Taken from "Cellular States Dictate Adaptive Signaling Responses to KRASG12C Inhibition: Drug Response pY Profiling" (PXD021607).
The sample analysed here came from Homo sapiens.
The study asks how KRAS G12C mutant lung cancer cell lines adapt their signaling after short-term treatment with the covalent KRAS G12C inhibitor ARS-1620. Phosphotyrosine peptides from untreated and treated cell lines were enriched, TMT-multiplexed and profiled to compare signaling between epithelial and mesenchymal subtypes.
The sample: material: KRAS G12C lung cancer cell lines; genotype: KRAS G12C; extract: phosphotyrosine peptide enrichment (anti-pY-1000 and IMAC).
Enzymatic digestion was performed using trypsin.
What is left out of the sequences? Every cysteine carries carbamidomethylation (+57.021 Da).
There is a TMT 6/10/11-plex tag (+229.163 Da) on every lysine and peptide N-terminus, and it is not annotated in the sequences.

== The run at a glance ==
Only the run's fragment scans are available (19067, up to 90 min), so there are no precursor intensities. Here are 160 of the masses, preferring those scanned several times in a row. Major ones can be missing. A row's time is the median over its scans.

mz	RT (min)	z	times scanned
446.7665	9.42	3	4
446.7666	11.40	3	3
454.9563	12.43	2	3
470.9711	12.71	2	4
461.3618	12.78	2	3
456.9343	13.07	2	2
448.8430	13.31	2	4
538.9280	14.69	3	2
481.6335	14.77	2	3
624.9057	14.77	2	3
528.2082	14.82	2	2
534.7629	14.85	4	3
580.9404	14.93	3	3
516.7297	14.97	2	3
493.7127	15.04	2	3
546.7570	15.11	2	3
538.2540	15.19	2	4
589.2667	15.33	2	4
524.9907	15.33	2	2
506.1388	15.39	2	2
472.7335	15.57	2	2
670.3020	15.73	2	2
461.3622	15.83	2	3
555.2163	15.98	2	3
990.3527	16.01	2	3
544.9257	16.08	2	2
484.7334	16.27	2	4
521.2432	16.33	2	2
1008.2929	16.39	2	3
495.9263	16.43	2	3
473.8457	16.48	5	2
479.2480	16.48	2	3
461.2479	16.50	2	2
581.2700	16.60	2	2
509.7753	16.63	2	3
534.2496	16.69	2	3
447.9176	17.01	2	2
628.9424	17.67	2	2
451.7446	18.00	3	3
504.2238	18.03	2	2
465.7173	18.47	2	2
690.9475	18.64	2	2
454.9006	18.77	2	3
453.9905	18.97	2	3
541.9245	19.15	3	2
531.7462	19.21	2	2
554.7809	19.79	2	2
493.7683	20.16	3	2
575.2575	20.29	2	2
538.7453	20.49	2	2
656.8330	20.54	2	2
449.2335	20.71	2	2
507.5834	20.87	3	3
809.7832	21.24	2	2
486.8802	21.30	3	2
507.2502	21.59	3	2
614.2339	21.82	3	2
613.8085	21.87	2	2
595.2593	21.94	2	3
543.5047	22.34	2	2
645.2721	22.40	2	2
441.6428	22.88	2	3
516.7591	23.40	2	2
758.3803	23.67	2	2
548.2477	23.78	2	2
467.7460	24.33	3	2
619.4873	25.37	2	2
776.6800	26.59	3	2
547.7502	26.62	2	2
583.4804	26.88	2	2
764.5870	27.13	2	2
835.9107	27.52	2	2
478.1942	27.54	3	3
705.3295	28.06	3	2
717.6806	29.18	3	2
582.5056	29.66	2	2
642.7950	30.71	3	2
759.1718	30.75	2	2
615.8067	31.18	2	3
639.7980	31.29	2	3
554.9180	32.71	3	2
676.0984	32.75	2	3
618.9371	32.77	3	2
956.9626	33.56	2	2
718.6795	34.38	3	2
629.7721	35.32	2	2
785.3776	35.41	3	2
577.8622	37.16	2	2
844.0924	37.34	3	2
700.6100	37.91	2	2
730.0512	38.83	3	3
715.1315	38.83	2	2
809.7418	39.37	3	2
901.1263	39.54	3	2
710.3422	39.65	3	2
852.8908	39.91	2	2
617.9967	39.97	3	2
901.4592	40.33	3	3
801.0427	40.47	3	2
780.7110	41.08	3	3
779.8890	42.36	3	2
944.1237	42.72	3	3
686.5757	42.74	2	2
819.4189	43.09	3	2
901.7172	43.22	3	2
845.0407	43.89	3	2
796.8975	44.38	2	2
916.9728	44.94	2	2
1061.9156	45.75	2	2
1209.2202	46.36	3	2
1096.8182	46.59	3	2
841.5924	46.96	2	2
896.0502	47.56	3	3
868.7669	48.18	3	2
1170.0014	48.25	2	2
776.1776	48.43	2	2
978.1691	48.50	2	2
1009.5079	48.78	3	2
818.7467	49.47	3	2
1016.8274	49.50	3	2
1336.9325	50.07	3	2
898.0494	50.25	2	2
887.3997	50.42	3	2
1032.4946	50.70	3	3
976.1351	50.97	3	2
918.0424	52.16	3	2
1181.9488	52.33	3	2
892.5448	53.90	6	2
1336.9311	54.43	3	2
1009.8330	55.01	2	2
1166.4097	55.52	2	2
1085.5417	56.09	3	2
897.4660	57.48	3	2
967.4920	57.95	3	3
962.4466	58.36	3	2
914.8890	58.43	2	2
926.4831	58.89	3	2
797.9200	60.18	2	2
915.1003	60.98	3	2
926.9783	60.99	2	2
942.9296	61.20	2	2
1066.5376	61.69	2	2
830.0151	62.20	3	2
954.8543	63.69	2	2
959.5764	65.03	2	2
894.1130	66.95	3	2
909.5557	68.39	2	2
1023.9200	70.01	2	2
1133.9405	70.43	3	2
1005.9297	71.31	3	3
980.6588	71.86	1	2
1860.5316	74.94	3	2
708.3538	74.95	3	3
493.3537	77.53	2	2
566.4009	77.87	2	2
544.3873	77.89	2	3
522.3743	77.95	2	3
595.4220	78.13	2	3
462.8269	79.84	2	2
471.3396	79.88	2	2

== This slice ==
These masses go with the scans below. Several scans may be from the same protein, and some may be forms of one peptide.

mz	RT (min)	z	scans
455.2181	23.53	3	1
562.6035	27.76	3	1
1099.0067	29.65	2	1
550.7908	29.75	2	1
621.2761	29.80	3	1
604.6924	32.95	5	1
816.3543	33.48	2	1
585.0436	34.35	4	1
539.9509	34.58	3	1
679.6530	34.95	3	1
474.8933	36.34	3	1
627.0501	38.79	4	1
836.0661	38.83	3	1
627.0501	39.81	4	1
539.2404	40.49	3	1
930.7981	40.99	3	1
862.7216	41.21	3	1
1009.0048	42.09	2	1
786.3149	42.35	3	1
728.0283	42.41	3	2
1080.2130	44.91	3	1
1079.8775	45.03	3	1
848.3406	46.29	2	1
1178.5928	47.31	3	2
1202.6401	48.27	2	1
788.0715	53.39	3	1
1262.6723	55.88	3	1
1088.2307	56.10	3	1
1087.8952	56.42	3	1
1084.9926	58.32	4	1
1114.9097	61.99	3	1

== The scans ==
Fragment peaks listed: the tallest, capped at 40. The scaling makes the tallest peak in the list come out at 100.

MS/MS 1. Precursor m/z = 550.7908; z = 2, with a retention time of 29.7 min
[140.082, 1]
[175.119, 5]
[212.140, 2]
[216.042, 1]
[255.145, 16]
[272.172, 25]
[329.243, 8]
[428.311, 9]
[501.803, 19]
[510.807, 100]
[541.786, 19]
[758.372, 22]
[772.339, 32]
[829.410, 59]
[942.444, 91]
Fragment annotation: 175.119 = y1; 216.042 = immonium Y(ph); 255.145 = y2-NH3; 272.172 = y2; 329.243 = b1; 428.311 = b2; 501.803 = precursor-H3PO4(2+); 541.786 = precursor-H2O(2+); 758.372 = b4; 772.339 = y6; 829.410 = b5
Best candidate: VVY[Phospho]SAPR
Certainty: very high, 98%
Also possible: none in contention
From: Claudin-3 (CLDN3, O15551)

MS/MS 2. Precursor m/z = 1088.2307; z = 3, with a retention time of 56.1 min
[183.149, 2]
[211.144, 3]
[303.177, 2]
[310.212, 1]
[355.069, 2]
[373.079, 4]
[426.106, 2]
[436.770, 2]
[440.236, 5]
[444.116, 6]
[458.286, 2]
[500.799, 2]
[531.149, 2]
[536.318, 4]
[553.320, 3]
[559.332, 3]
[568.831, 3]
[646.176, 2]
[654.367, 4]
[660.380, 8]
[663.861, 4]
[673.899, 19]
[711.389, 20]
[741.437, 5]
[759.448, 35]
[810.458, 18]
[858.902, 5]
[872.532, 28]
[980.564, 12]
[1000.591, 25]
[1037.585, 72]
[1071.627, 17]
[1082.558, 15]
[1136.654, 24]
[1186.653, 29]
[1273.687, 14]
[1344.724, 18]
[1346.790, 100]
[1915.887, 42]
Fragment annotation: 183.149 = internal-PL-CO; 211.144 = internal-PL; 303.177 = y2; 310.212 = internal-PLV; 355.069 = internal-EY[Phospho]-H2O; 373.079 = internal-EY[Phospho]; 426.106 = internal-AEY[Phospho]-H2O; 440.236 = y3; 444.116 = internal-AEY[Phospho]; 458.286 = b2; 531.149 = internal-SAEY[Phospho]; 553.320 = y4; 559.332 = b3; 568.831 = y11(2+); 654.367 = y5; 660.380 = b4; 673.899 = y13(2+); 711.389 = y6; 741.437 = b5-H2O; 759.448 = b5; 810.458 = y7; 872.532 = b6; 980.564 = y9; 1000.591 = b7; 1037.585 = y10; 1071.627 = b8; 1136.654 = y11; 1186.653 = b9; 1273.687 = b10; 1344.724 = b11; 1346.790 = y13; 1915.887 = b15
Best candidate: EVTTVLQADSAEY[Phospho]AQPLVGGIVGTLHQR at M+1
Certainty: high, 85%
Also possible: EVTTVLQADSAEY[Phospho]AQ[Deamidated]PLVGGIVGTLHQR - very low, 5%
The 1 Da shift has two readings: isotope or deamidation.
From: Discoidin, CUB and LCCL domain-containing protein 2 (DCBLD2, Q96PD2)

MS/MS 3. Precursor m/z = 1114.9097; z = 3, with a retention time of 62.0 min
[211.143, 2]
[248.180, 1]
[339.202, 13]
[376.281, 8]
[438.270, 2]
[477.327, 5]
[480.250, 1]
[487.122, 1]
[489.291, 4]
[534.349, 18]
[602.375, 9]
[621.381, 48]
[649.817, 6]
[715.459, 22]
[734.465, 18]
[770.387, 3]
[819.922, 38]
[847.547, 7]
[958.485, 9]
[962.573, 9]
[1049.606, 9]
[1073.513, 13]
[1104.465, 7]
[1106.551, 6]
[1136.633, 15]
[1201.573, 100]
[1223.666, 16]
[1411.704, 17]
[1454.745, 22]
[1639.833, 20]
Fragment annotation: 211.143 = internal-PL; 339.202 = internal-QPL; 376.281 = y1; 438.270 = internal-PLQV; 477.327 = y2; 487.122 = internal-Y[Phospho]DQ; 489.291 = b3; 534.349 = y3; 602.375 = b4; 621.381 = y4; 715.459 = b5; 734.465 = y5; 847.547 = y6; 958.485 = b6; 962.573 = y7; 1049.606 = y8; 1073.513 = b7; 1136.633 = y9; 1201.573 = b8; 1223.666 = y10; 1411.704 = b10; 1454.745 = y13
Best candidate: SATLLY[Phospho]DQPLQVFTGSSSSSDLISGTK at M+2
Certainty: very high, 99%
Also possible: none in contention
From: Erbin (ERBIN, Q96RT1)

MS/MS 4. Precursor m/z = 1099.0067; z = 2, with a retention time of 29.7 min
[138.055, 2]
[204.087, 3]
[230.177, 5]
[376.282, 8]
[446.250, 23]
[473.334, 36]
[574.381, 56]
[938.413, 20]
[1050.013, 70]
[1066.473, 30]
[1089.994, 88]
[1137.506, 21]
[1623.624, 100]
Fragment annotation: 376.282 = y1; 446.250 = b2; 473.334 = y2; 574.381 = y3; 938.413 = b7; 1050.013 = precursor-H3PO4(2+); 1066.473 = b8; 1089.994 = precursor-H2O(2+); 1137.506 = b9; 1623.624 = b12
Best candidate: TDSCSSAQAQY[Phospho]DTPK
Certainty: high, 90%
Also possible: none in contention
From: Discoidin, CUB and LCCL domain-containing protein 2 (DCBLD2, Q96PD2)

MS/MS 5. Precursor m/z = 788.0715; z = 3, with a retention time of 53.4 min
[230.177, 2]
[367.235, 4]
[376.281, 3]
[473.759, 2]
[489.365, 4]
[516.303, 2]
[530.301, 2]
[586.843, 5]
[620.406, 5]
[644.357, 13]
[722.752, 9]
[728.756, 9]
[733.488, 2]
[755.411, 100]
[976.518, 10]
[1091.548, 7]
Fragment annotation: 367.235 = b1; 376.281 = y1; 473.759 = b6-H3PO4(2+); 489.365 = y2; 530.301 = b7-H3PO4(2+); 586.843 = b8-H3PO4(2+); 620.406 = y3; 644.357 = b9-H3PO4(2+); 733.488 = y4; 976.518 = y5; 1091.548 = y6
Best candidate: HPS[Phospho]REQLIDY[Phospho]LMLK at M+1
Certainty: very high, 99%
Also possible: none in contention
From: Erbin (ERBIN, Q96RT1)

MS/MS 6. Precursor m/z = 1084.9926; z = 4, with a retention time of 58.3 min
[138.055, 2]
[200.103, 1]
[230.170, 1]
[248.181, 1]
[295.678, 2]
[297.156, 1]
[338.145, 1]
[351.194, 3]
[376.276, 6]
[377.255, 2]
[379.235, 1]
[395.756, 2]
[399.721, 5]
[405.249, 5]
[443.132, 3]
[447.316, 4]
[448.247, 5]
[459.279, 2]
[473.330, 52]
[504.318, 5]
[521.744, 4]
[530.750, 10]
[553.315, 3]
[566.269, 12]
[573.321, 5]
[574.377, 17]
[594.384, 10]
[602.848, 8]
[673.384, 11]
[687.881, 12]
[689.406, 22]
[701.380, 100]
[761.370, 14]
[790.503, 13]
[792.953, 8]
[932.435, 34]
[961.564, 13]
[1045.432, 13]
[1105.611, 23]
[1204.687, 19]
Fragment annotation: 200.103 = internal-AQ; 230.170 = intact tag; 376.276 = y1; 405.249 = internal-PPPL; 443.132 = internal-AQY[Phospho]; 459.279 = b3; 473.330 = y2; 504.318 = internal-PPPLV; 521.744 = y6-H2O(2+); 530.750 = y6(2+); 566.269 = y7(2+); 573.321 = b4; 574.377 = y3; 673.384 = a5; 689.406 = y4; 701.380 = b5; 932.435 = y5; 1204.687 = b10
Best candidate: ATGNQPPPLVGTY[Phospho]NTLLSRTDS[Phospho]CSSAQAQY[Phospho]DTPK
Certainty: very low, 20%
Also possible: ATGNQPPPLVGTY[Phospho]NTLLSRT[Phospho]DSCSSAQAQY[Phospho]DTPK - very low, 20%
These differ only in where the modification sits.
From: Discoidin, CUB and LCCL domain-containing protein 2 (DCBLD2, Q96PD2), if the peptide is right

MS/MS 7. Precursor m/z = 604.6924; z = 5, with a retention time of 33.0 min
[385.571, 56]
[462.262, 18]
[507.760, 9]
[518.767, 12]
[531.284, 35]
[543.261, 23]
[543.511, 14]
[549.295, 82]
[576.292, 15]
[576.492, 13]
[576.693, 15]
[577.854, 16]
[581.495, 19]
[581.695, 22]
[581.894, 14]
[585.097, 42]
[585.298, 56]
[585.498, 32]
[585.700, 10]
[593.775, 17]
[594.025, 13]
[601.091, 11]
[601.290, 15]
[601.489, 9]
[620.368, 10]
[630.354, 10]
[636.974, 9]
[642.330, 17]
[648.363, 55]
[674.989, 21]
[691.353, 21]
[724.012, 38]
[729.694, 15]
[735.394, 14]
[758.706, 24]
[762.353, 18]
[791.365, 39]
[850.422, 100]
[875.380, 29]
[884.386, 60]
Fragment annotation: 385.571 = y8(3+); 462.262 = b2; 531.284 = b3-H2O; 549.295 = b3; 577.854 = y8(2+); 585.097 = precursor-H3PO4(5+); 585.298 = precursor-H3PO4(5+) 13C; 585.498 = precursor-H3PO4(5+) 13C2; 585.700 = precursor-H3PO4(5+) 13C3; 601.091 = precursor-H2O(5+); 601.290 = precursor-NH3(5+); 601.489 = precursor-NH3(5+) 13C; 620.368 = a4; 630.354 = b4-H2O; 636.974 = y13(3+); 648.363 = b4; 674.989 = y14(3+); 724.012 = y15(3+); 735.394 = b5; 762.353 = y16(3+); 791.365 = y17(3+); 850.422 = b6; 884.386 = b13-H3PO4(2+)
Best candidate: TMSVSDFNY[Phospho]SRTS[Phospho]PSKRPNAR
Certainty: low, 50%
Also possible: TMSVSDFNYS[Phospho]RTS[Phospho]PSKRPNAR - very low, 10%; TMSVSDFNYSRT[Phospho]S[Phospho]PSKRPNAR - very low, 10%; TMSVSDFNY[Phospho]S[Phospho]RTSPSKRPNAR - very low, 5%
These differ only in where the modification sits.
From: Erbin (ERBIN, Q96RT1), if the peptide is right

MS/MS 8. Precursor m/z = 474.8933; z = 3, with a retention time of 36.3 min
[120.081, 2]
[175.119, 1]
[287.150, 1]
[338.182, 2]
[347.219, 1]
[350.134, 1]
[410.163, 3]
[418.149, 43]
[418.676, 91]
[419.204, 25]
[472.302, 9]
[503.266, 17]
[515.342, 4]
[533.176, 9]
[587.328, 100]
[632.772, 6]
Fragment annotation: 120.081 = immonium F; 175.119 = y1; 410.163 = y5-NH3(2+); 418.149 = y2; 418.676 = y5(2+); 419.204 = internal-DFR; 472.302 = b2; 503.266 = b6(2+); 533.176 = y3; 587.328 = b3
Best candidate: LEDFRDY[Phospho]R
Certainty: very high, 99%
Also possible: none in contention
From: Alpha-actinin-1 (ACTN1, P12814) (or a close relative)

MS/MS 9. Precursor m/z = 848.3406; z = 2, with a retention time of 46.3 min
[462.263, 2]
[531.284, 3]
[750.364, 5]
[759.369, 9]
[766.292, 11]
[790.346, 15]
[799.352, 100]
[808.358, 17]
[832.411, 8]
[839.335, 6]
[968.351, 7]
Fragment annotation: 462.263 = b2; 531.284 = b3-H3PO4; 766.292 = y5; 799.352 = precursor-H3PO4(2+); 832.411 = b6-H3PO4; 839.335 = precursor-H2O(2+); 968.351 = y7
Best candidate: TMS[Phospho]VSDFNY[Phospho]SR
Certainty: low, 50%
Also possible: T[Phospho]MSVSDFNY[Phospho]SR - very low, 30%
These differ only in where the modification sits.
From: Erbin (ERBIN, Q96RT1), if the peptide is right

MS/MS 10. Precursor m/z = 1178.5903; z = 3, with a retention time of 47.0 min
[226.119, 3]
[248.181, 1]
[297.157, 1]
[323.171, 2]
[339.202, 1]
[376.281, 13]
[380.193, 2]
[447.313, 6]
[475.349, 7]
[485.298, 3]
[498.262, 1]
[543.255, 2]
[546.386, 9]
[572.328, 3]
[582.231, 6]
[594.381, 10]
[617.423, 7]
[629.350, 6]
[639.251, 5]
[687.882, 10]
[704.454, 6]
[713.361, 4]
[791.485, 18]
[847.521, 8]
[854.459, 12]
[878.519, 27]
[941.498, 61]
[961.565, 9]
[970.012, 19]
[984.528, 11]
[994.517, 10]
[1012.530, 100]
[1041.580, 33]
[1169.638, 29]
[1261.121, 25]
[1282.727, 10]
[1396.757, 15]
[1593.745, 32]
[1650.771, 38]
Fragment annotation: 226.119 = internal-PQ; 297.157 = internal-APQ; 323.171 = internal-PPQ; 339.202 = internal-PQI; 376.281 = y1; 380.193 = internal-GPPQ; 475.349 = y2; 485.298 = b3; 546.386 = y3; 572.328 = b4; 582.231 = internal-PQIY[Phospho]; 617.423 = y4; 629.350 = b5; 704.454 = y5; 791.485 = y6; 854.459 = b7; 878.519 = y7; 941.498 = b8; 994.517 = b9-H2O; 1012.530 = b9; 1041.580 = y8; 1169.638 = y9; 1261.121 = y20(2+); 1282.727 = y10; 1593.745 = b13; 1650.771 = b14
Best candidate: GPTSGPQSAPQIY[Phospho]GPPQYN[Deamidated]IQYSSSAAVK at M+1
Certainty: low, 50%
Also possible: GPTSGPQSAPQIY[Phospho]GPPQ[Deamidated]YNIQYSSSAAVK at M+1 - very low, 25%; GPTSGPQSAPQIY[Phospho]GPPQYNIQYSSSAAVK at M+2 - very low, 10%
The 1 Da shift has two readings: isotope or deamidation.
From: Erbin (ERBIN, Q96RT1)

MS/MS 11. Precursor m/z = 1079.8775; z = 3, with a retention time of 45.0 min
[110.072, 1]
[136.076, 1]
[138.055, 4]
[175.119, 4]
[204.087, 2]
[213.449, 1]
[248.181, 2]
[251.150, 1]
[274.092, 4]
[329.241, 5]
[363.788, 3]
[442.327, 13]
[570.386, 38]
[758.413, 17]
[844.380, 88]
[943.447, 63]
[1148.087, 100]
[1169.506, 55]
Fragment annotation: 110.072 = immonium H; 136.076 = immonium Y; 175.119 = y1; 251.150 = internal-HL; 329.241 = b1; 442.327 = b2; 570.386 = b3; 758.413 = b13(2+); 844.380 = y6; 943.447 = y7; 1148.087 = b20(2+); 1169.506 = y9-NH3
Best candidate: VIQPHGGGSNPLEGTQHLQDVPY[Phospho]VMVR
Certainty: high, 90%
Also possible: none in contention
From: Desmoglein-2 (DSG2, Q14126)

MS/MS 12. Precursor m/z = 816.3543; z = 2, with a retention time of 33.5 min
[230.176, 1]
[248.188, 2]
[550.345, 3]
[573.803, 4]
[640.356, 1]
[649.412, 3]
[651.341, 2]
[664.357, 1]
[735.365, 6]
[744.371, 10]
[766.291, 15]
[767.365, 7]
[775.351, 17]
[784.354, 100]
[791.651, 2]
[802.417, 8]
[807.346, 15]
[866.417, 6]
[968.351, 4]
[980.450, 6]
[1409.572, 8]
Fragment annotation: 664.357 = b4; 766.291 = y5; 767.365 = precursor-H3PO4(2+); 784.354 = precursor-CH4SO(2+); 802.417 = b6-CH4SO; 807.346 = precursor-H2O(2+); 866.417 = b6; 968.351 = y7
Best candidate: TM[Oxidation]SVSDFNY[Phospho]SR
Certainty: low, 60%
Also possible: none in contention
From: Erbin (ERBIN, Q96RT1), if the peptide is right

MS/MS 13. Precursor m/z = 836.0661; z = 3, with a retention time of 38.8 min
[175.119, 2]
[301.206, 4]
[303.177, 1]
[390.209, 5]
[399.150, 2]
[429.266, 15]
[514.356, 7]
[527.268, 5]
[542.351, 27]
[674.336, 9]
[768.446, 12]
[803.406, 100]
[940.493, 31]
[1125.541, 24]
Fragment annotation: 175.119 = y1; 301.206 = b1; 303.177 = y3; 390.209 = y4; 399.150 = internal-PEGD; 429.266 = b2; 514.356 = a3; 527.268 = y5; 542.351 = b3; 674.336 = y6; 768.446 = b5; 940.493 = b7
Best candidate: AQIPEGDYLSY[Phospho]REFHSAGR at M+1
Certainty: low, 45%
Also possible: AQIPEGDY[Phospho]LSYREFHSAGR at M+1 - low, 40%; AQIPEGDYLS[Phospho]YREFHSAGR at M+1 - very low, 15%
These differ only in where the modification sits.
From: Erbin (ERBIN, Q96RT1)

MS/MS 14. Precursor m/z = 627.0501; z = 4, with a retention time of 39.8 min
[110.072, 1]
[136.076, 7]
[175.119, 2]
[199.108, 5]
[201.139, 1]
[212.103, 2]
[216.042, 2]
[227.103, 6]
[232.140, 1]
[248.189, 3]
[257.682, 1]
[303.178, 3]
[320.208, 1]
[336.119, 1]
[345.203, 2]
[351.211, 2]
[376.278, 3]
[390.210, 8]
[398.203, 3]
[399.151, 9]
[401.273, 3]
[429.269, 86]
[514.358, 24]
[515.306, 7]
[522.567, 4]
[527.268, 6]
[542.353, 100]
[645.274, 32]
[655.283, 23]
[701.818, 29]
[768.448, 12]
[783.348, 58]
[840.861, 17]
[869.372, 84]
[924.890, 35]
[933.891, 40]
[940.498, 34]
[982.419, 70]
Fragment annotation: 110.072 = immonium H; 136.076 = immonium Y; 175.119 = y1; 199.108 = internal-PE-CO; 216.042 = immonium Y(ph); 227.103 = internal-PE; 232.140 = y2; 303.178 = y3; 336.119 = internal-GDY; 390.210 = y4; 399.151 = internal-PEGD; 401.273 = a2; 429.269 = b2; 514.358 = a3; 522.567 = y12(3+); 527.268 = y5; 542.353 = b3; 645.274 = y10(2+); 655.283 = y16(3+); 701.818 = y11(2+); 768.448 = b5; 783.348 = y12(2+); 840.861 = y13(2+); 869.372 = y14(2+); 924.890 = y15-H2O(2+); 933.891 = y15(2+); 940.498 = b7; 982.419 = y16(2+)
Best candidate: AQIPEGDYLSY[Phospho]REFHSAGR
Certainty: very high, 99%
Also possible: none in contention
From: Erbin (ERBIN, Q96RT1)

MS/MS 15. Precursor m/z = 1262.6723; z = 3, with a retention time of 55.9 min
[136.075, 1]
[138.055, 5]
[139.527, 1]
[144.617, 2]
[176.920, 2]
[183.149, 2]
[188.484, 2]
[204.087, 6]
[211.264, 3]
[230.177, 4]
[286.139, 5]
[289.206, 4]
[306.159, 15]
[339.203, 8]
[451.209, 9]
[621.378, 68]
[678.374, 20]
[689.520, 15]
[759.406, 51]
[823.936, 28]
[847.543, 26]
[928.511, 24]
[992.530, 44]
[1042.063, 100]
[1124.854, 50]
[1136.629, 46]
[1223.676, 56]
Fragment annotation: 136.075 = immonium Y; 289.206 = a1; 339.203 = internal-QPL; 621.378 = y4; 759.406 = b9(2+); 847.543 = y6; 928.511 = b12(2+); 992.530 = b13(2+); 1042.063 = b14(2+); 1136.629 = y9; 1223.676 = y10
Best candidate: SKSATLLY[Phospho]DQPLQVFTGSSSSSDLISGTK at M+1
Certainty: moderate, 80%
Also possible: none in contention
From: Erbin (ERBIN, Q96RT1), if the peptide is right

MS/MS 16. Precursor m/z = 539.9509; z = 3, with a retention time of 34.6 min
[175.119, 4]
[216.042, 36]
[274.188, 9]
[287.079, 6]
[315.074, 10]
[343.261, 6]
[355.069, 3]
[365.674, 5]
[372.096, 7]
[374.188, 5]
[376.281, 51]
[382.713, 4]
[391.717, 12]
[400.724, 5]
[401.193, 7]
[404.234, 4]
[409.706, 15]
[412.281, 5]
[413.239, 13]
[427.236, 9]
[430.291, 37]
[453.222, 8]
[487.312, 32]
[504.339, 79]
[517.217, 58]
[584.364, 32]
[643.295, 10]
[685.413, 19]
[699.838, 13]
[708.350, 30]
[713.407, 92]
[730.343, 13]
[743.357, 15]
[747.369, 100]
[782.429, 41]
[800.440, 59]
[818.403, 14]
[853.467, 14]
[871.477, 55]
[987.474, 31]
Fragment annotation: 216.042 = immonium Y(ph); 287.079 = internal-AY[Phospho]-CO; 315.074 = internal-AY[Phospho]; 365.674 = y3-NH3(2+); 372.096 = internal-Y[Phospho]Q; 374.188 = y3(2+); 376.281 = y1; 401.193 = y4-NH3(2+); 409.706 = y4(2+); 412.281 = b2-H2O; 430.291 = b2; 453.222 = y5(2+); 487.312 = y2-NH3; 504.339 = y2; 584.364 = b4; 685.413 = a5; 713.407 = b5; 730.343 = y3-NH3; 747.369 = y3; 782.429 = b6-H2O; 800.440 = b6; 818.403 = y4; 853.467 = b7-H2O; 871.477 = b7
Best candidate: LSPGESAY[Phospho]QK
Certainty: very high, 99%
Also possible: none in contention
From: Phostensin (PPP1R18, Q6NYC8)

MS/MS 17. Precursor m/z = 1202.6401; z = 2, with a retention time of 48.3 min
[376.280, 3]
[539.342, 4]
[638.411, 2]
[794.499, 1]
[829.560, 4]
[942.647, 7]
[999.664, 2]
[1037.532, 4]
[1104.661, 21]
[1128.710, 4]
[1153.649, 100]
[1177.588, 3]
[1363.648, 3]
Fragment annotation: 376.280 = y1; 539.342 = y2; 638.411 = y3; 794.499 = y5; 829.560 = b3; 942.647 = b4; 999.664 = b5; 1037.532 = y6; 1128.710 = b6; 1177.588 = y8-H3PO4; 1363.648 = y10-H3PO4
Best candidate: IEKIGEGT[Phospho]Y[Phospho]GVVYK at M+1
Certainty: very high, 99%
Also possible: none in contention
From: Cyclin-dependent kinase 1 (CDK1, P06493)

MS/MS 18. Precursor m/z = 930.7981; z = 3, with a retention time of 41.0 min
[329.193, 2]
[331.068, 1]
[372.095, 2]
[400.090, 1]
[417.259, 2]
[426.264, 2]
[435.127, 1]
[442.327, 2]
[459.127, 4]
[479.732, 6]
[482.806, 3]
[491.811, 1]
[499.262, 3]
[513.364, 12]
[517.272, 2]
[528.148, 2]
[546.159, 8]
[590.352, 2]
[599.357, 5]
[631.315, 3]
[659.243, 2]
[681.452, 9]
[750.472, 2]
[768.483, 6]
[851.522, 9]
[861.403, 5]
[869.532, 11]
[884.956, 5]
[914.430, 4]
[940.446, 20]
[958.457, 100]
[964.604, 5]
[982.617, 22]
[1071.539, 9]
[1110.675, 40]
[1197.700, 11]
Fragment annotation: 329.193 = y3-H2O; 331.068 = internal-SY[Phospho]; 372.095 = internal-Y[Phospho]Q; 442.327 = b2; 459.127 = internal-SY[Phospho]Q; 513.364 = b3; 517.272 = y5-CH4SO; 546.159 = internal-QSSY[Phospho]; 631.315 = y6-CH4SO; 681.452 = b5; 750.472 = b6-H2O; 768.483 = b6; 851.522 = b7-H2O; 861.403 = y8-CH4SO; 869.532 = b7; 958.457 = y9-CH4SO; 964.604 = b8-H2O; 982.617 = b8; 1071.539 = y10-CH4SO; 1110.675 = b9; 1197.700 = b10
Best candidate: VLAPASTLQSSY[Phospho]QIPTENSM[Oxidation]TAR
Certainty: low, 40%
Also possible: VLAPASTLQSSYQIPTENSM[Oxidation]T[Phospho]AR - very low, 30%; VLAPASTLQSSYQIPTENS[Phospho]M[Oxidation]TAR - very low, 10%; VLAPASTLQSSYQIPT[Phospho]ENSM[Oxidation]TAR - very low, 10%
These differ only in where the modification sits.
From: Desmoglein-2 (DSG2, Q14126)

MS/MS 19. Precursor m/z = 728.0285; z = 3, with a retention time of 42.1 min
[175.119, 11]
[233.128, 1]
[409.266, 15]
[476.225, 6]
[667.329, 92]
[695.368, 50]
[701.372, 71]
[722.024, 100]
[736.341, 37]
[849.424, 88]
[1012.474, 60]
Fragment annotation: 175.119 = y1; 409.266 = b3(2+); 476.225 = y3; 667.329 = b7(2+); 695.368 = precursor-H3PO4(3+); 722.024 = precursor-H2O(3+); 736.341 = y5; 849.424 = y6
Best candidate: KTEGTY[Phospho]DLPYWDR
Certainty: high, 85%
Also possible: none in contention
From: Discoidin, CUB and LCCL domain-containing protein 2 (DCBLD2, Q96PD2)

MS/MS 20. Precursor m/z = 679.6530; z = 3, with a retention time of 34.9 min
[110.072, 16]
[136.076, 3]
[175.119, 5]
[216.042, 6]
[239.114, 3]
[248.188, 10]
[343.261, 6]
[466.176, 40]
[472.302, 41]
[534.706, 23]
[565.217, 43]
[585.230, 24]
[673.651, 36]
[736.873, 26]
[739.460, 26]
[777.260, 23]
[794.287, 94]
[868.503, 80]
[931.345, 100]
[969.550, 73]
Fragment annotation: 110.072 = immonium H; 136.076 = immonium Y; 175.119 = y1; 216.042 = immonium Y(ph); 239.114 = internal-TH; 466.176 = y6(2+); 472.302 = b2; 534.706 = y7(2+); 565.217 = y3; 585.230 = y8(2+); 673.651 = precursor-H2O(3+); 736.873 = b11(2+); 739.460 = b5; 777.260 = y5-NH3; 794.287 = y5; 868.503 = b6; 931.345 = y6; 969.550 = b7
Best candidate: LEPLGETHHNDFY[Phospho]R
Certainty: very high, 99%
Also possible: none in contention
From: ADP-ribosylation factor-like protein 13B (ARL13B, Q3SXY8)

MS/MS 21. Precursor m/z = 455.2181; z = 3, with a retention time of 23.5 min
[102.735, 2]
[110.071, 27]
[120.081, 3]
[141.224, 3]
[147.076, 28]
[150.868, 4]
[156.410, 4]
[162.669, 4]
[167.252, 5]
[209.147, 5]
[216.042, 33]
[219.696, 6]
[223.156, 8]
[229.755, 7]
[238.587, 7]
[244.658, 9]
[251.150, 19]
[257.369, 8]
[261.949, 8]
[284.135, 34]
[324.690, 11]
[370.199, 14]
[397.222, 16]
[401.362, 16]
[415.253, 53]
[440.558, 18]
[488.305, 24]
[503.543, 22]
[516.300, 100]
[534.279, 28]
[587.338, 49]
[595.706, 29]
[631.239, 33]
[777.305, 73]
Fragment annotation: 110.071 = immonium H; 147.076 = y1; 216.042 = immonium Y(ph); 223.156 = internal-HL-CO; 251.150 = internal-HL; 284.135 = y2; 397.222 = y3; 415.253 = b2; 488.305 = a3; 516.300 = b3; 534.279 = y4; 587.338 = b4; 631.239 = internal-Y[Phospho]HLH; 777.305 = y5
Best candidate: ANTAY[Phospho]HLHQ
Certainty: very high, 99%
Also possible: none in contention
From: Erbin (ERBIN, Q96RT1)

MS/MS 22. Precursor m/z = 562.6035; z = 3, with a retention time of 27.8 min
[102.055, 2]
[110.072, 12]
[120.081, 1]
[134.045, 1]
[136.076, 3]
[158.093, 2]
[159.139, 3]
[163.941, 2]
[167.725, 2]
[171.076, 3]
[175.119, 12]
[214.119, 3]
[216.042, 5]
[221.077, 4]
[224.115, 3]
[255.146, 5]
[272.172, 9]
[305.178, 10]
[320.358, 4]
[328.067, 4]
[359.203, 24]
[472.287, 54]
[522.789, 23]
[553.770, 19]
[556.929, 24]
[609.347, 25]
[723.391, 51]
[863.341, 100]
Fragment annotation: 102.055 = immonium E; 110.072 = immonium H; 136.076 = immonium Y; 158.093 = y1-NH3; 175.119 = y1; 214.119 = internal-VN; 216.042 = immonium Y(ph); 255.146 = y2-NH3; 272.172 = y2; 305.178 = y5(2+); 359.203 = y3; 472.287 = y4; 609.347 = y5; 723.391 = y6; 863.341 = b5
Best candidate: Y[Phospho]SSSEVNHLSPR at M+1
Certainty: low, 60%
Also possible: YS[Phospho]SSEVNHLSPR at M+1 - very low, 15%; YSSS[Phospho]EVNHLSPR at M+1 - very low, 15%; YSS[Phospho]SEVNHLSPR at M+1 - very low, 10%
These differ only in where the modification sits.
From: Discoidin, CUB and LCCL domain-containing protein 2 (DCBLD2, Q96PD2)

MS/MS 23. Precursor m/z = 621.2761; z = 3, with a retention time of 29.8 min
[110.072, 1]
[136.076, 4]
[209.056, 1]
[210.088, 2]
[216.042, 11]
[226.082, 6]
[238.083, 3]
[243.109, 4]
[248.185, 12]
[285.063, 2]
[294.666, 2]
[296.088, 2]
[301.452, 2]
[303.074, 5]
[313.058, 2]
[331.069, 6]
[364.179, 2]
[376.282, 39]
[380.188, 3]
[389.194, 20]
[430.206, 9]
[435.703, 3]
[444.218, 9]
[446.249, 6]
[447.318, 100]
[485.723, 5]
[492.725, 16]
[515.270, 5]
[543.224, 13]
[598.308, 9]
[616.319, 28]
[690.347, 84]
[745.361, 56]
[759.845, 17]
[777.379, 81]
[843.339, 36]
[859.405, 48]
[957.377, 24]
Fragment annotation: 136.076 = immonium Y; 216.042 = immonium Y(ph); 243.109 = internal-NQ; 303.074 = internal-SY[Phospho]-CO; 313.058 = internal-SY[Phospho]-H2O; 331.069 = internal-SY[Phospho]; 376.282 = y1; 380.188 = y4-H2O(2+); 389.194 = y4(2+); 444.218 = y5-H2O(2+); 446.249 = b2; 447.318 = y2; 515.270 = b3-H3PO4; 616.319 = b4-H3PO4; 690.347 = y3; 745.361 = b5-H3PO4; 777.379 = y4; 843.339 = b5; 859.405 = b6-H3PO4; 957.377 = b6
Best candidate: SES[Phospho]TENQSY[Phospho]AK
Certainty: moderate, 70%
Also possible: SEST[Phospho]ENQSY[Phospho]AK - very low, 20%
These differ only in where the modification sits.
From: Erbin (ERBIN, Q96RT1)

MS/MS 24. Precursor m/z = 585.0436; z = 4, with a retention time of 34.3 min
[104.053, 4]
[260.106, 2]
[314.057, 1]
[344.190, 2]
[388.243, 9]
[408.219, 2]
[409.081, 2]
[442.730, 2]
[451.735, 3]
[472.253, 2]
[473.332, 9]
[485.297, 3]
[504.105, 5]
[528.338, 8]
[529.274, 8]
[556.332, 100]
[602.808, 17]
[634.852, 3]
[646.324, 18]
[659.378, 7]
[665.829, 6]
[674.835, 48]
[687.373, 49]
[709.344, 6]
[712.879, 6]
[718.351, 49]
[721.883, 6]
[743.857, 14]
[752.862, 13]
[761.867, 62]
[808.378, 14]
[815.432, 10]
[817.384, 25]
Fragment annotation: 104.053 = immonium M; 260.106 = internal-MQ; 388.243 = b2; 472.253 = y5(2+); 473.332 = y2; 485.297 = b3; 528.338 = a4; 529.274 = y6(2+); 556.332 = b4; 602.808 = y7(2+); 646.324 = y8(2+); 659.378 = a5; 665.829 = y9-H2O(2+); 674.835 = y9(2+); 687.373 = b5; 709.344 = y10-H2O(2+); 718.351 = y10(2+); 752.862 = y11-H2O(2+); 761.867 = y11(2+); 815.432 = b6; 817.384 = y12-NH3(2+)
Best candidate: SAPAMQSSGSFNY[Phospho]ARPK
Certainty: very high, 99%
Also possible: none in contention
From: Palladin (PALLD, Q8WX93)

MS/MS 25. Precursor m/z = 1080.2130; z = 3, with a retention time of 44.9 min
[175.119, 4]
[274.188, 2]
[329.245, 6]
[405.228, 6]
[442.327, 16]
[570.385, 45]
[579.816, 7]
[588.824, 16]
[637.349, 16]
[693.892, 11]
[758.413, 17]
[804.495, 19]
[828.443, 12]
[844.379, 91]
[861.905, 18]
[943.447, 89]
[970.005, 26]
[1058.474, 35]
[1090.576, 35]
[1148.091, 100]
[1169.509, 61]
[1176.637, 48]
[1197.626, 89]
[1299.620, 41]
Fragment annotation: 175.119 = y1; 274.188 = y2; 405.228 = y3; 442.327 = b2; 570.385 = b3; 579.816 = b10-H2O(2+); 588.824 = b10(2+); 637.349 = b11(2+); 693.892 = b12(2+); 758.413 = b13(2+); 804.495 = b5; 828.443 = b15-H2O(2+); 844.379 = y6; 861.905 = y14(2+); 943.447 = y7; 970.005 = b17(2+); 1058.474 = y8; 1090.576 = b19(2+); 1148.091 = b20(2+); 1169.509 = y9-NH3; 1176.637 = b10; 1197.626 = b21(2+); 1299.620 = y10
Best candidate: VIQPHGGGSNPLEGTQHLQDVPY[Phospho]VMVR at M+1
Certainty: very high, 99%
Also possible: none in contention
From: Desmoglein-2 (DSG2, Q14126)

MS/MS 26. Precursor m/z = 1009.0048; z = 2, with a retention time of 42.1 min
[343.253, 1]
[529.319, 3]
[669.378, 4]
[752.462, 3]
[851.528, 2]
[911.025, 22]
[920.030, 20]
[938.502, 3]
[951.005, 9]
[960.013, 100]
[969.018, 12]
Fragment annotation: 343.253 = b1; 529.319 = b3; 669.378 = b5-H3PO4; 752.462 = y4; 851.528 = y5; 960.013 = precursor-H3PO4(2+)
Best candidate: IGEGT[Phospho]Y[Phospho]GVVYKGR
Certainty: high, 90%
Also possible: none in contention
From: Cyclin-dependent kinase 1 (CDK1, P06493)

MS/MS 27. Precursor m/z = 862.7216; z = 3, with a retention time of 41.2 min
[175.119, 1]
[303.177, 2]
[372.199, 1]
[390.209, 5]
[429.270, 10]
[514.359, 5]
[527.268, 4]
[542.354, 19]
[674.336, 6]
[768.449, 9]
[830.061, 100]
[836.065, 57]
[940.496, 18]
Fragment annotation: 175.119 = y1; 303.177 = y3; 372.199 = y4-H2O; 390.209 = y4; 429.270 = b2; 514.359 = a3; 527.268 = y5; 542.354 = b3; 674.336 = y6; 768.449 = b5; 940.496 = b7
Best candidate: AQIPEGDY[Phospho]LSY[Phospho]REFHSAGR at M+1
Certainty: moderate, 70%
Also possible: AQIPEGDY[Phospho]LS[Phospho]YREFHSAGR at M+1 - very low, 15%; AQIPEGDYLS[Phospho]Y[Phospho]REFHSAGR at M+1 - very low, 10%
These differ only in where the modification sits.
From: Erbin (ERBIN, Q96RT1)

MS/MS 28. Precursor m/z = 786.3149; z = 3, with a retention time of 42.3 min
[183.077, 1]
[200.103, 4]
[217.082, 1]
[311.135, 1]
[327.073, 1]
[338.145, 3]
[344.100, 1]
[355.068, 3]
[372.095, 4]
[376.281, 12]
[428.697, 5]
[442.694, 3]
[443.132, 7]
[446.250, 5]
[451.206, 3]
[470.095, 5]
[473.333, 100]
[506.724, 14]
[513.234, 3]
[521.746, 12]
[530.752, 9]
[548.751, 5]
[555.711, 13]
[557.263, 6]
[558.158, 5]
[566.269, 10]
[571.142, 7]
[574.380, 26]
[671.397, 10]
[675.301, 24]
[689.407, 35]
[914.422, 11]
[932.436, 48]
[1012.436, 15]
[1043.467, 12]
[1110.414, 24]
Fragment annotation: 200.103 = internal-AQ; 217.082 = internal-DT; 344.100 = internal-QY[Phospho]-CO; 372.095 = internal-QY[Phospho]; 376.281 = y1; 443.132 = internal-AQY[Phospho]; 446.250 = b2; 473.333 = y2; 521.746 = y6-H2O(2+); 530.752 = y6(2+); 557.263 = y7-H2O(2+); 566.269 = y7(2+); 574.380 = y3; 671.397 = y4-H2O; 675.301 = b4-H2O; 689.407 = y4; 914.422 = y5-H2O; 932.436 = y5; 1043.467 = y6-NH3
Best candidate: TDSCS[Phospho]S[Phospho]AQAQY[Phospho]DTPK
Certainty: very low, 35%
Also possible: TDS[Phospho]CSS[Phospho]AQAQY[Phospho]DTPK - very low, 35%; TDS[Phospho]CS[Phospho]SAQAQY[Phospho]DTPK - very low, 20%
These differ only in where the modification sits.
From: Discoidin, CUB and LCCL domain-containing protein 2 (DCBLD2, Q96PD2)

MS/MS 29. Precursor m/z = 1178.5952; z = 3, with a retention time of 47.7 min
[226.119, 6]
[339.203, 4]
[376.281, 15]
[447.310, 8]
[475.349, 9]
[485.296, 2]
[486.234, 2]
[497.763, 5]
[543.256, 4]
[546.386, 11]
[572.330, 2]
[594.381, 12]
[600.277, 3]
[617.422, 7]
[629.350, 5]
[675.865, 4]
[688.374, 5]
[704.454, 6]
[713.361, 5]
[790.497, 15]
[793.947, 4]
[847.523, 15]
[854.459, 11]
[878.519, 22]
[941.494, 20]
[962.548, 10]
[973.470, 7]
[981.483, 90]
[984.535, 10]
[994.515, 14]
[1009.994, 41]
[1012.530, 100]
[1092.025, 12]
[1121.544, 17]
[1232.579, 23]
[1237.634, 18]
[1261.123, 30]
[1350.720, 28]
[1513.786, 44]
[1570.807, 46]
Fragment annotation: 226.119 = internal-PQ; 339.203 = internal-PQI; 376.281 = y1; 475.349 = y2; 485.296 = b3; 486.234 = internal-PPQY; 546.386 = y3; 572.330 = b4; 600.277 = internal-PPQYN; 617.422 = y4; 629.350 = b5; 704.454 = y5; 713.361 = internal-PPQYNI; 854.459 = b7; 878.519 = y7; 941.494 = b8; 981.483 = y15(2+); 984.535 = a9; 994.515 = b9-H2O; 1009.994 = y16(2+); 1012.530 = b9; 1121.544 = y8; 1232.579 = y9-NH3; 1237.634 = b11; 1350.720 = b12; 1513.786 = b13; 1570.807 = b14
Best candidate: GPTSGPQSAPQIYGPPQYNIQY[Phospho]SSSAAVK at M+2
Certainty: high, 90%
Also possible: none in contention
From: Erbin (ERBIN, Q96RT1)

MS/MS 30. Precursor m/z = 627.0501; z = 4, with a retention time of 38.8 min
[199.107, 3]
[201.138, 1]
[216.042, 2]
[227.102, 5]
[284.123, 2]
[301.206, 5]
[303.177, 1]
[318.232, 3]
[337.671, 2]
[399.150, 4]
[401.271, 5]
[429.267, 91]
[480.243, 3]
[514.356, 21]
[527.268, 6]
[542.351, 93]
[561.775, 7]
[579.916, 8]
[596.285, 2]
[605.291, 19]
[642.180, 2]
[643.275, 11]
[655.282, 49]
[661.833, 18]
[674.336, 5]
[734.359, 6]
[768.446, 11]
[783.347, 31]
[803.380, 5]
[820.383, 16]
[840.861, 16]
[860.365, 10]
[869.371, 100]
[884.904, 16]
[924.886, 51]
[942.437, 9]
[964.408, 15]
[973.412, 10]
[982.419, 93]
The same precursor as scan 14. A modification may sit on another residue here, which would move the fragments between the two sites. The peaks in common include scan 14's b5, y3, y5, y12(2+), y13(2+), y14(2+), y16(2+) and y16(3+).
Fragment annotation: 199.107 = internal-PE-CO; 216.042 = immonium Y(ph); 227.102 = internal-PE; 284.123 = internal-PEG; 301.206 = b1; 303.177 = y3; 337.671 = y6(2+); 399.150 = internal-PEGD; 401.271 = a2; 429.267 = b2; 480.243 = y8(2+); 514.356 = a3; 527.268 = y5; 542.351 = b3; 561.775 = y9(2+); 579.916 = y14(3+); 596.285 = y10-H2O(2+); 605.291 = y10(2+); 642.180 = internal-PEGDY[Phospho]; 655.282 = y16(3+); 661.833 = y11(2+); 674.336 = y6; 768.446 = b5; 783.347 = y12(2+); 803.380 = y7; 840.861 = y13(2+); 860.365 = y14-H2O(2+); 869.371 = y14(2+); 924.886 = y15-H2O(2+); 973.412 = y16-H2O(2+); 982.419 = y16(2+)
Best candidate: AQIPEGDY[Phospho]LSYREFHSAGR
Certainty: moderate, 80%
Also possible: AQIPEGDYLS[Phospho]YREFHSAGR - very low, 15%
These differ only in where the modification sits.
From: Erbin (ERBIN, Q96RT1)

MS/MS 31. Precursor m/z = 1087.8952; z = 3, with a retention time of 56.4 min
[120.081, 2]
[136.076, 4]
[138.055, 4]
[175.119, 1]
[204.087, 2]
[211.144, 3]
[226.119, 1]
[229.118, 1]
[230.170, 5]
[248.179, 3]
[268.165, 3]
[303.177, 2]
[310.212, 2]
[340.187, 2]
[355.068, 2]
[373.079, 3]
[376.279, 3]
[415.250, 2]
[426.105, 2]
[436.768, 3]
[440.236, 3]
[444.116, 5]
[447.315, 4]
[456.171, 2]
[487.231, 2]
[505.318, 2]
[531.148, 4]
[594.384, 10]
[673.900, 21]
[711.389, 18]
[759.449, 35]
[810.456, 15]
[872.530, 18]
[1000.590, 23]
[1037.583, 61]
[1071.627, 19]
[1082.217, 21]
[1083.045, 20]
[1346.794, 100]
Fragment annotation: 136.076 = immonium Y; 175.119 = y1; 211.144 = internal-PL; 226.119 = internal-QP; 230.170 = intact tag; 303.177 = y2; 310.212 = internal-PLV; 355.068 = internal-EY[Phospho]-H2O; 373.079 = internal-EY[Phospho]; 426.105 = internal-AEY[Phospho]-H2O; 440.236 = y3; 444.116 = internal-AEY[Phospho]; 531.148 = internal-SAEY[Phospho]; 673.900 = y13(2+); 711.389 = y6; 759.449 = b5; 810.456 = y7; 872.530 = b6; 1000.590 = b7; 1037.583 = y10; 1071.627 = b8; 1082.217 = precursor-NH3(3+); 1346.794 = y13
Best candidate: EVTTVLQADSAEY[Phospho]AQPLVGGIVGTLHQR
Certainty: moderate, 75%
Also possible: EVTTVLQADS[Phospho]AEYAQPLVGGIVGTLHQR - very low, 15%
These differ only in where the modification sits.
From: Discoidin, CUB and LCCL domain-containing protein 2 (DCBLD2, Q96PD2)

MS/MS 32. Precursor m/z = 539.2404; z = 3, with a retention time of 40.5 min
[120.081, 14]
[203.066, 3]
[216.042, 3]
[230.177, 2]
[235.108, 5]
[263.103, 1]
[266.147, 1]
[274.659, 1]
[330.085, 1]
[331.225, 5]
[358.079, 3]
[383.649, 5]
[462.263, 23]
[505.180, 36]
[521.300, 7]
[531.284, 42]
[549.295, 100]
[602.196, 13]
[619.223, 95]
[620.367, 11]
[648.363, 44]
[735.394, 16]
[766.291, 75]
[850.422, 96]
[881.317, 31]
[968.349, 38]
Fragment annotation: 120.081 = immonium F; 203.066 = internal-SD; 216.042 = immonium Y(ph); 235.108 = internal-DF-CO; 263.103 = internal-DF; 330.085 = internal-NY[Phospho]-CO; 358.079 = internal-NY[Phospho]; 383.649 = y5(2+); 462.263 = b2; 505.180 = y3; 521.300 = a3; 531.284 = b3-H2O; 549.295 = b3; 602.196 = y4-NH3; 619.223 = y4; 620.367 = a4; 648.363 = b4; 735.394 = b5; 766.291 = y5; 850.422 = b6; 881.317 = y6; 968.349 = y7
Best candidate: TMSVSDFNY[Phospho]SR
Certainty: very high, 99%
Also possible: none in contention
From: Erbin (ERBIN, Q96RT1)

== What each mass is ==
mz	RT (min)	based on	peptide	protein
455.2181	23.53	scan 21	ANTAY[Phospho]HLHQ	ERBIN
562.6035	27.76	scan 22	Y[Phospho]SSSEVNHLSPR at M+1 (site uncertain)	DCBLD2
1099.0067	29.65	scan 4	TDSCSSAQAQY[Phospho]DTPK	DCBLD2
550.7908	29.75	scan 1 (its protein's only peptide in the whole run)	VVY[Phospho]SAPR	CLDN3 (rests on one peptide)
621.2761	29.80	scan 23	SES[Phospho]TENQSY[Phospho]AK (site uncertain)	ERBIN
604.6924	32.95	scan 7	TMSVSDFNY[Phospho]SRTS[Phospho]PSKRPNAR (uncertain)	ERBIN, if the peptide is right
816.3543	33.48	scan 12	TM[Oxidation]SVSDFNY[Phospho]SR (uncertain)	ERBIN, if the peptide is right
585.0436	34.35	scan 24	SAPAMQSSGSFNY[Phospho]ARPK	PALLD
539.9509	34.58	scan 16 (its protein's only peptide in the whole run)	LSPGESAY[Phospho]QK	PPP1R18 (rests on one peptide)
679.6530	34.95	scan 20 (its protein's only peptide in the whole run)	LEPLGETHHNDFY[Phospho]R	ARL13B (rests on one peptide)
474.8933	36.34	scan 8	LEDFRDY[Phospho]R	ACTN1 (or a close relative)
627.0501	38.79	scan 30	AQIPEGDY[Phospho]LSYREFHSAGR (site uncertain)	ERBIN
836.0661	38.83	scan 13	AQIPEGDYLSY[Phospho]REFHSAGR at M+1 (site uncertain)	ERBIN
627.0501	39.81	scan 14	AQIPEGDYLSY[Phospho]REFHSAGR	ERBIN
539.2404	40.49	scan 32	TMSVSDFNY[Phospho]SR	ERBIN
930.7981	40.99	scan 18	VLAPASTLQSSY[Phospho]QIPTENSM[Oxidation]TAR (site uncertain)	DSG2
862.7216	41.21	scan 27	AQIPEGDY[Phospho]LSY[Phospho]REFHSAGR at M+1 (site uncertain)	ERBIN
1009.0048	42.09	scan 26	IGEGT[Phospho]Y[Phospho]GVVYKGR	CDK1
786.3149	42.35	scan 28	TDSCS[Phospho]S[Phospho]AQAQY[Phospho]DTPK (site uncertain)	DCBLD2
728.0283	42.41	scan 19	KTEGTY[Phospho]DLPYWDR	DCBLD2
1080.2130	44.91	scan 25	VIQPHGGGSNPLEGTQHLQDVPY[Phospho]VMVR at M+1	DSG2
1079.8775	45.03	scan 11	VIQPHGGGSNPLEGTQHLQDVPY[Phospho]VMVR	DSG2
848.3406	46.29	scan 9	TMS[Phospho]VSDFNY[Phospho]SR (only a guess)	ERBIN, if the peptide is right
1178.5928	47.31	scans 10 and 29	GPTSGPQSAPQIYGPPQYNIQY[Phospho]SSSAAVK at M+2	ERBIN
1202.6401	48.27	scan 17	IEKIGEGT[Phospho]Y[Phospho]GVVYK at M+1	CDK1
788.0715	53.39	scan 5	HPS[Phospho]REQLIDY[Phospho]LMLK at M+1	ERBIN
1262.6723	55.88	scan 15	SKSATLLY[Phospho]DQPLQVFTGSSSSSDLISGTK at M+1 (uncertain)	ERBIN, if the peptide is right
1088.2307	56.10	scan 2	EVTTVLQADSAEY[Phospho]AQPLVGGIVGTLHQR at M+1	DCBLD2
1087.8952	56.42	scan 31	EVTTVLQADSAEY[Phospho]AQPLVGGIVGTLHQR (site uncertain)	DCBLD2
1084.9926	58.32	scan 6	ATGNQPPPLVGTY[Phospho]NTLLSRTDS[Phospho]CSSAQAQY[Phospho]DTPK (only a guess)	DCBLD2, if the peptide is right
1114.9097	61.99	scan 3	SATLLY[Phospho]DQPLQVFTGSSSSSDLISGTK at M+2	ERBIN

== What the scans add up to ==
- Scans 2, 4, 19, 22, 28 and 31: 4 peptides of Discoidin, CUB and LCCL domain-containing protein 2 (DCBLD2, Q96PD2). These scans cover residues 560-572, 597-636 and 722-736 of its 775 residues. Scan 6 may belong here too.
- Scans 3, 5, 10, 13, 14, 21, 23, 27, 29, 30 and 32: 7 peptides of Erbin (ERBIN, Q96RT1). These scans cover residues 915-941, 960-988, 1013-1023, 1038-1046, 1097-1115, 1156-1166 and 1284-1297 of its 1412 residues. Scans 7, 9, 12 and 15 may belong here too.
- Scans 11, 18 and 25: 2 peptides of Desmoglein-2 (DSG2, Q14126). These scans cover residues 991-1017 and 1050-1072 of its 1118 residues.
- Scans 17 and 26: 2 peptides of Cyclin-dependent kinase 1 (CDK1, P06493). These scans cover residues 7-22 of its 297 residues.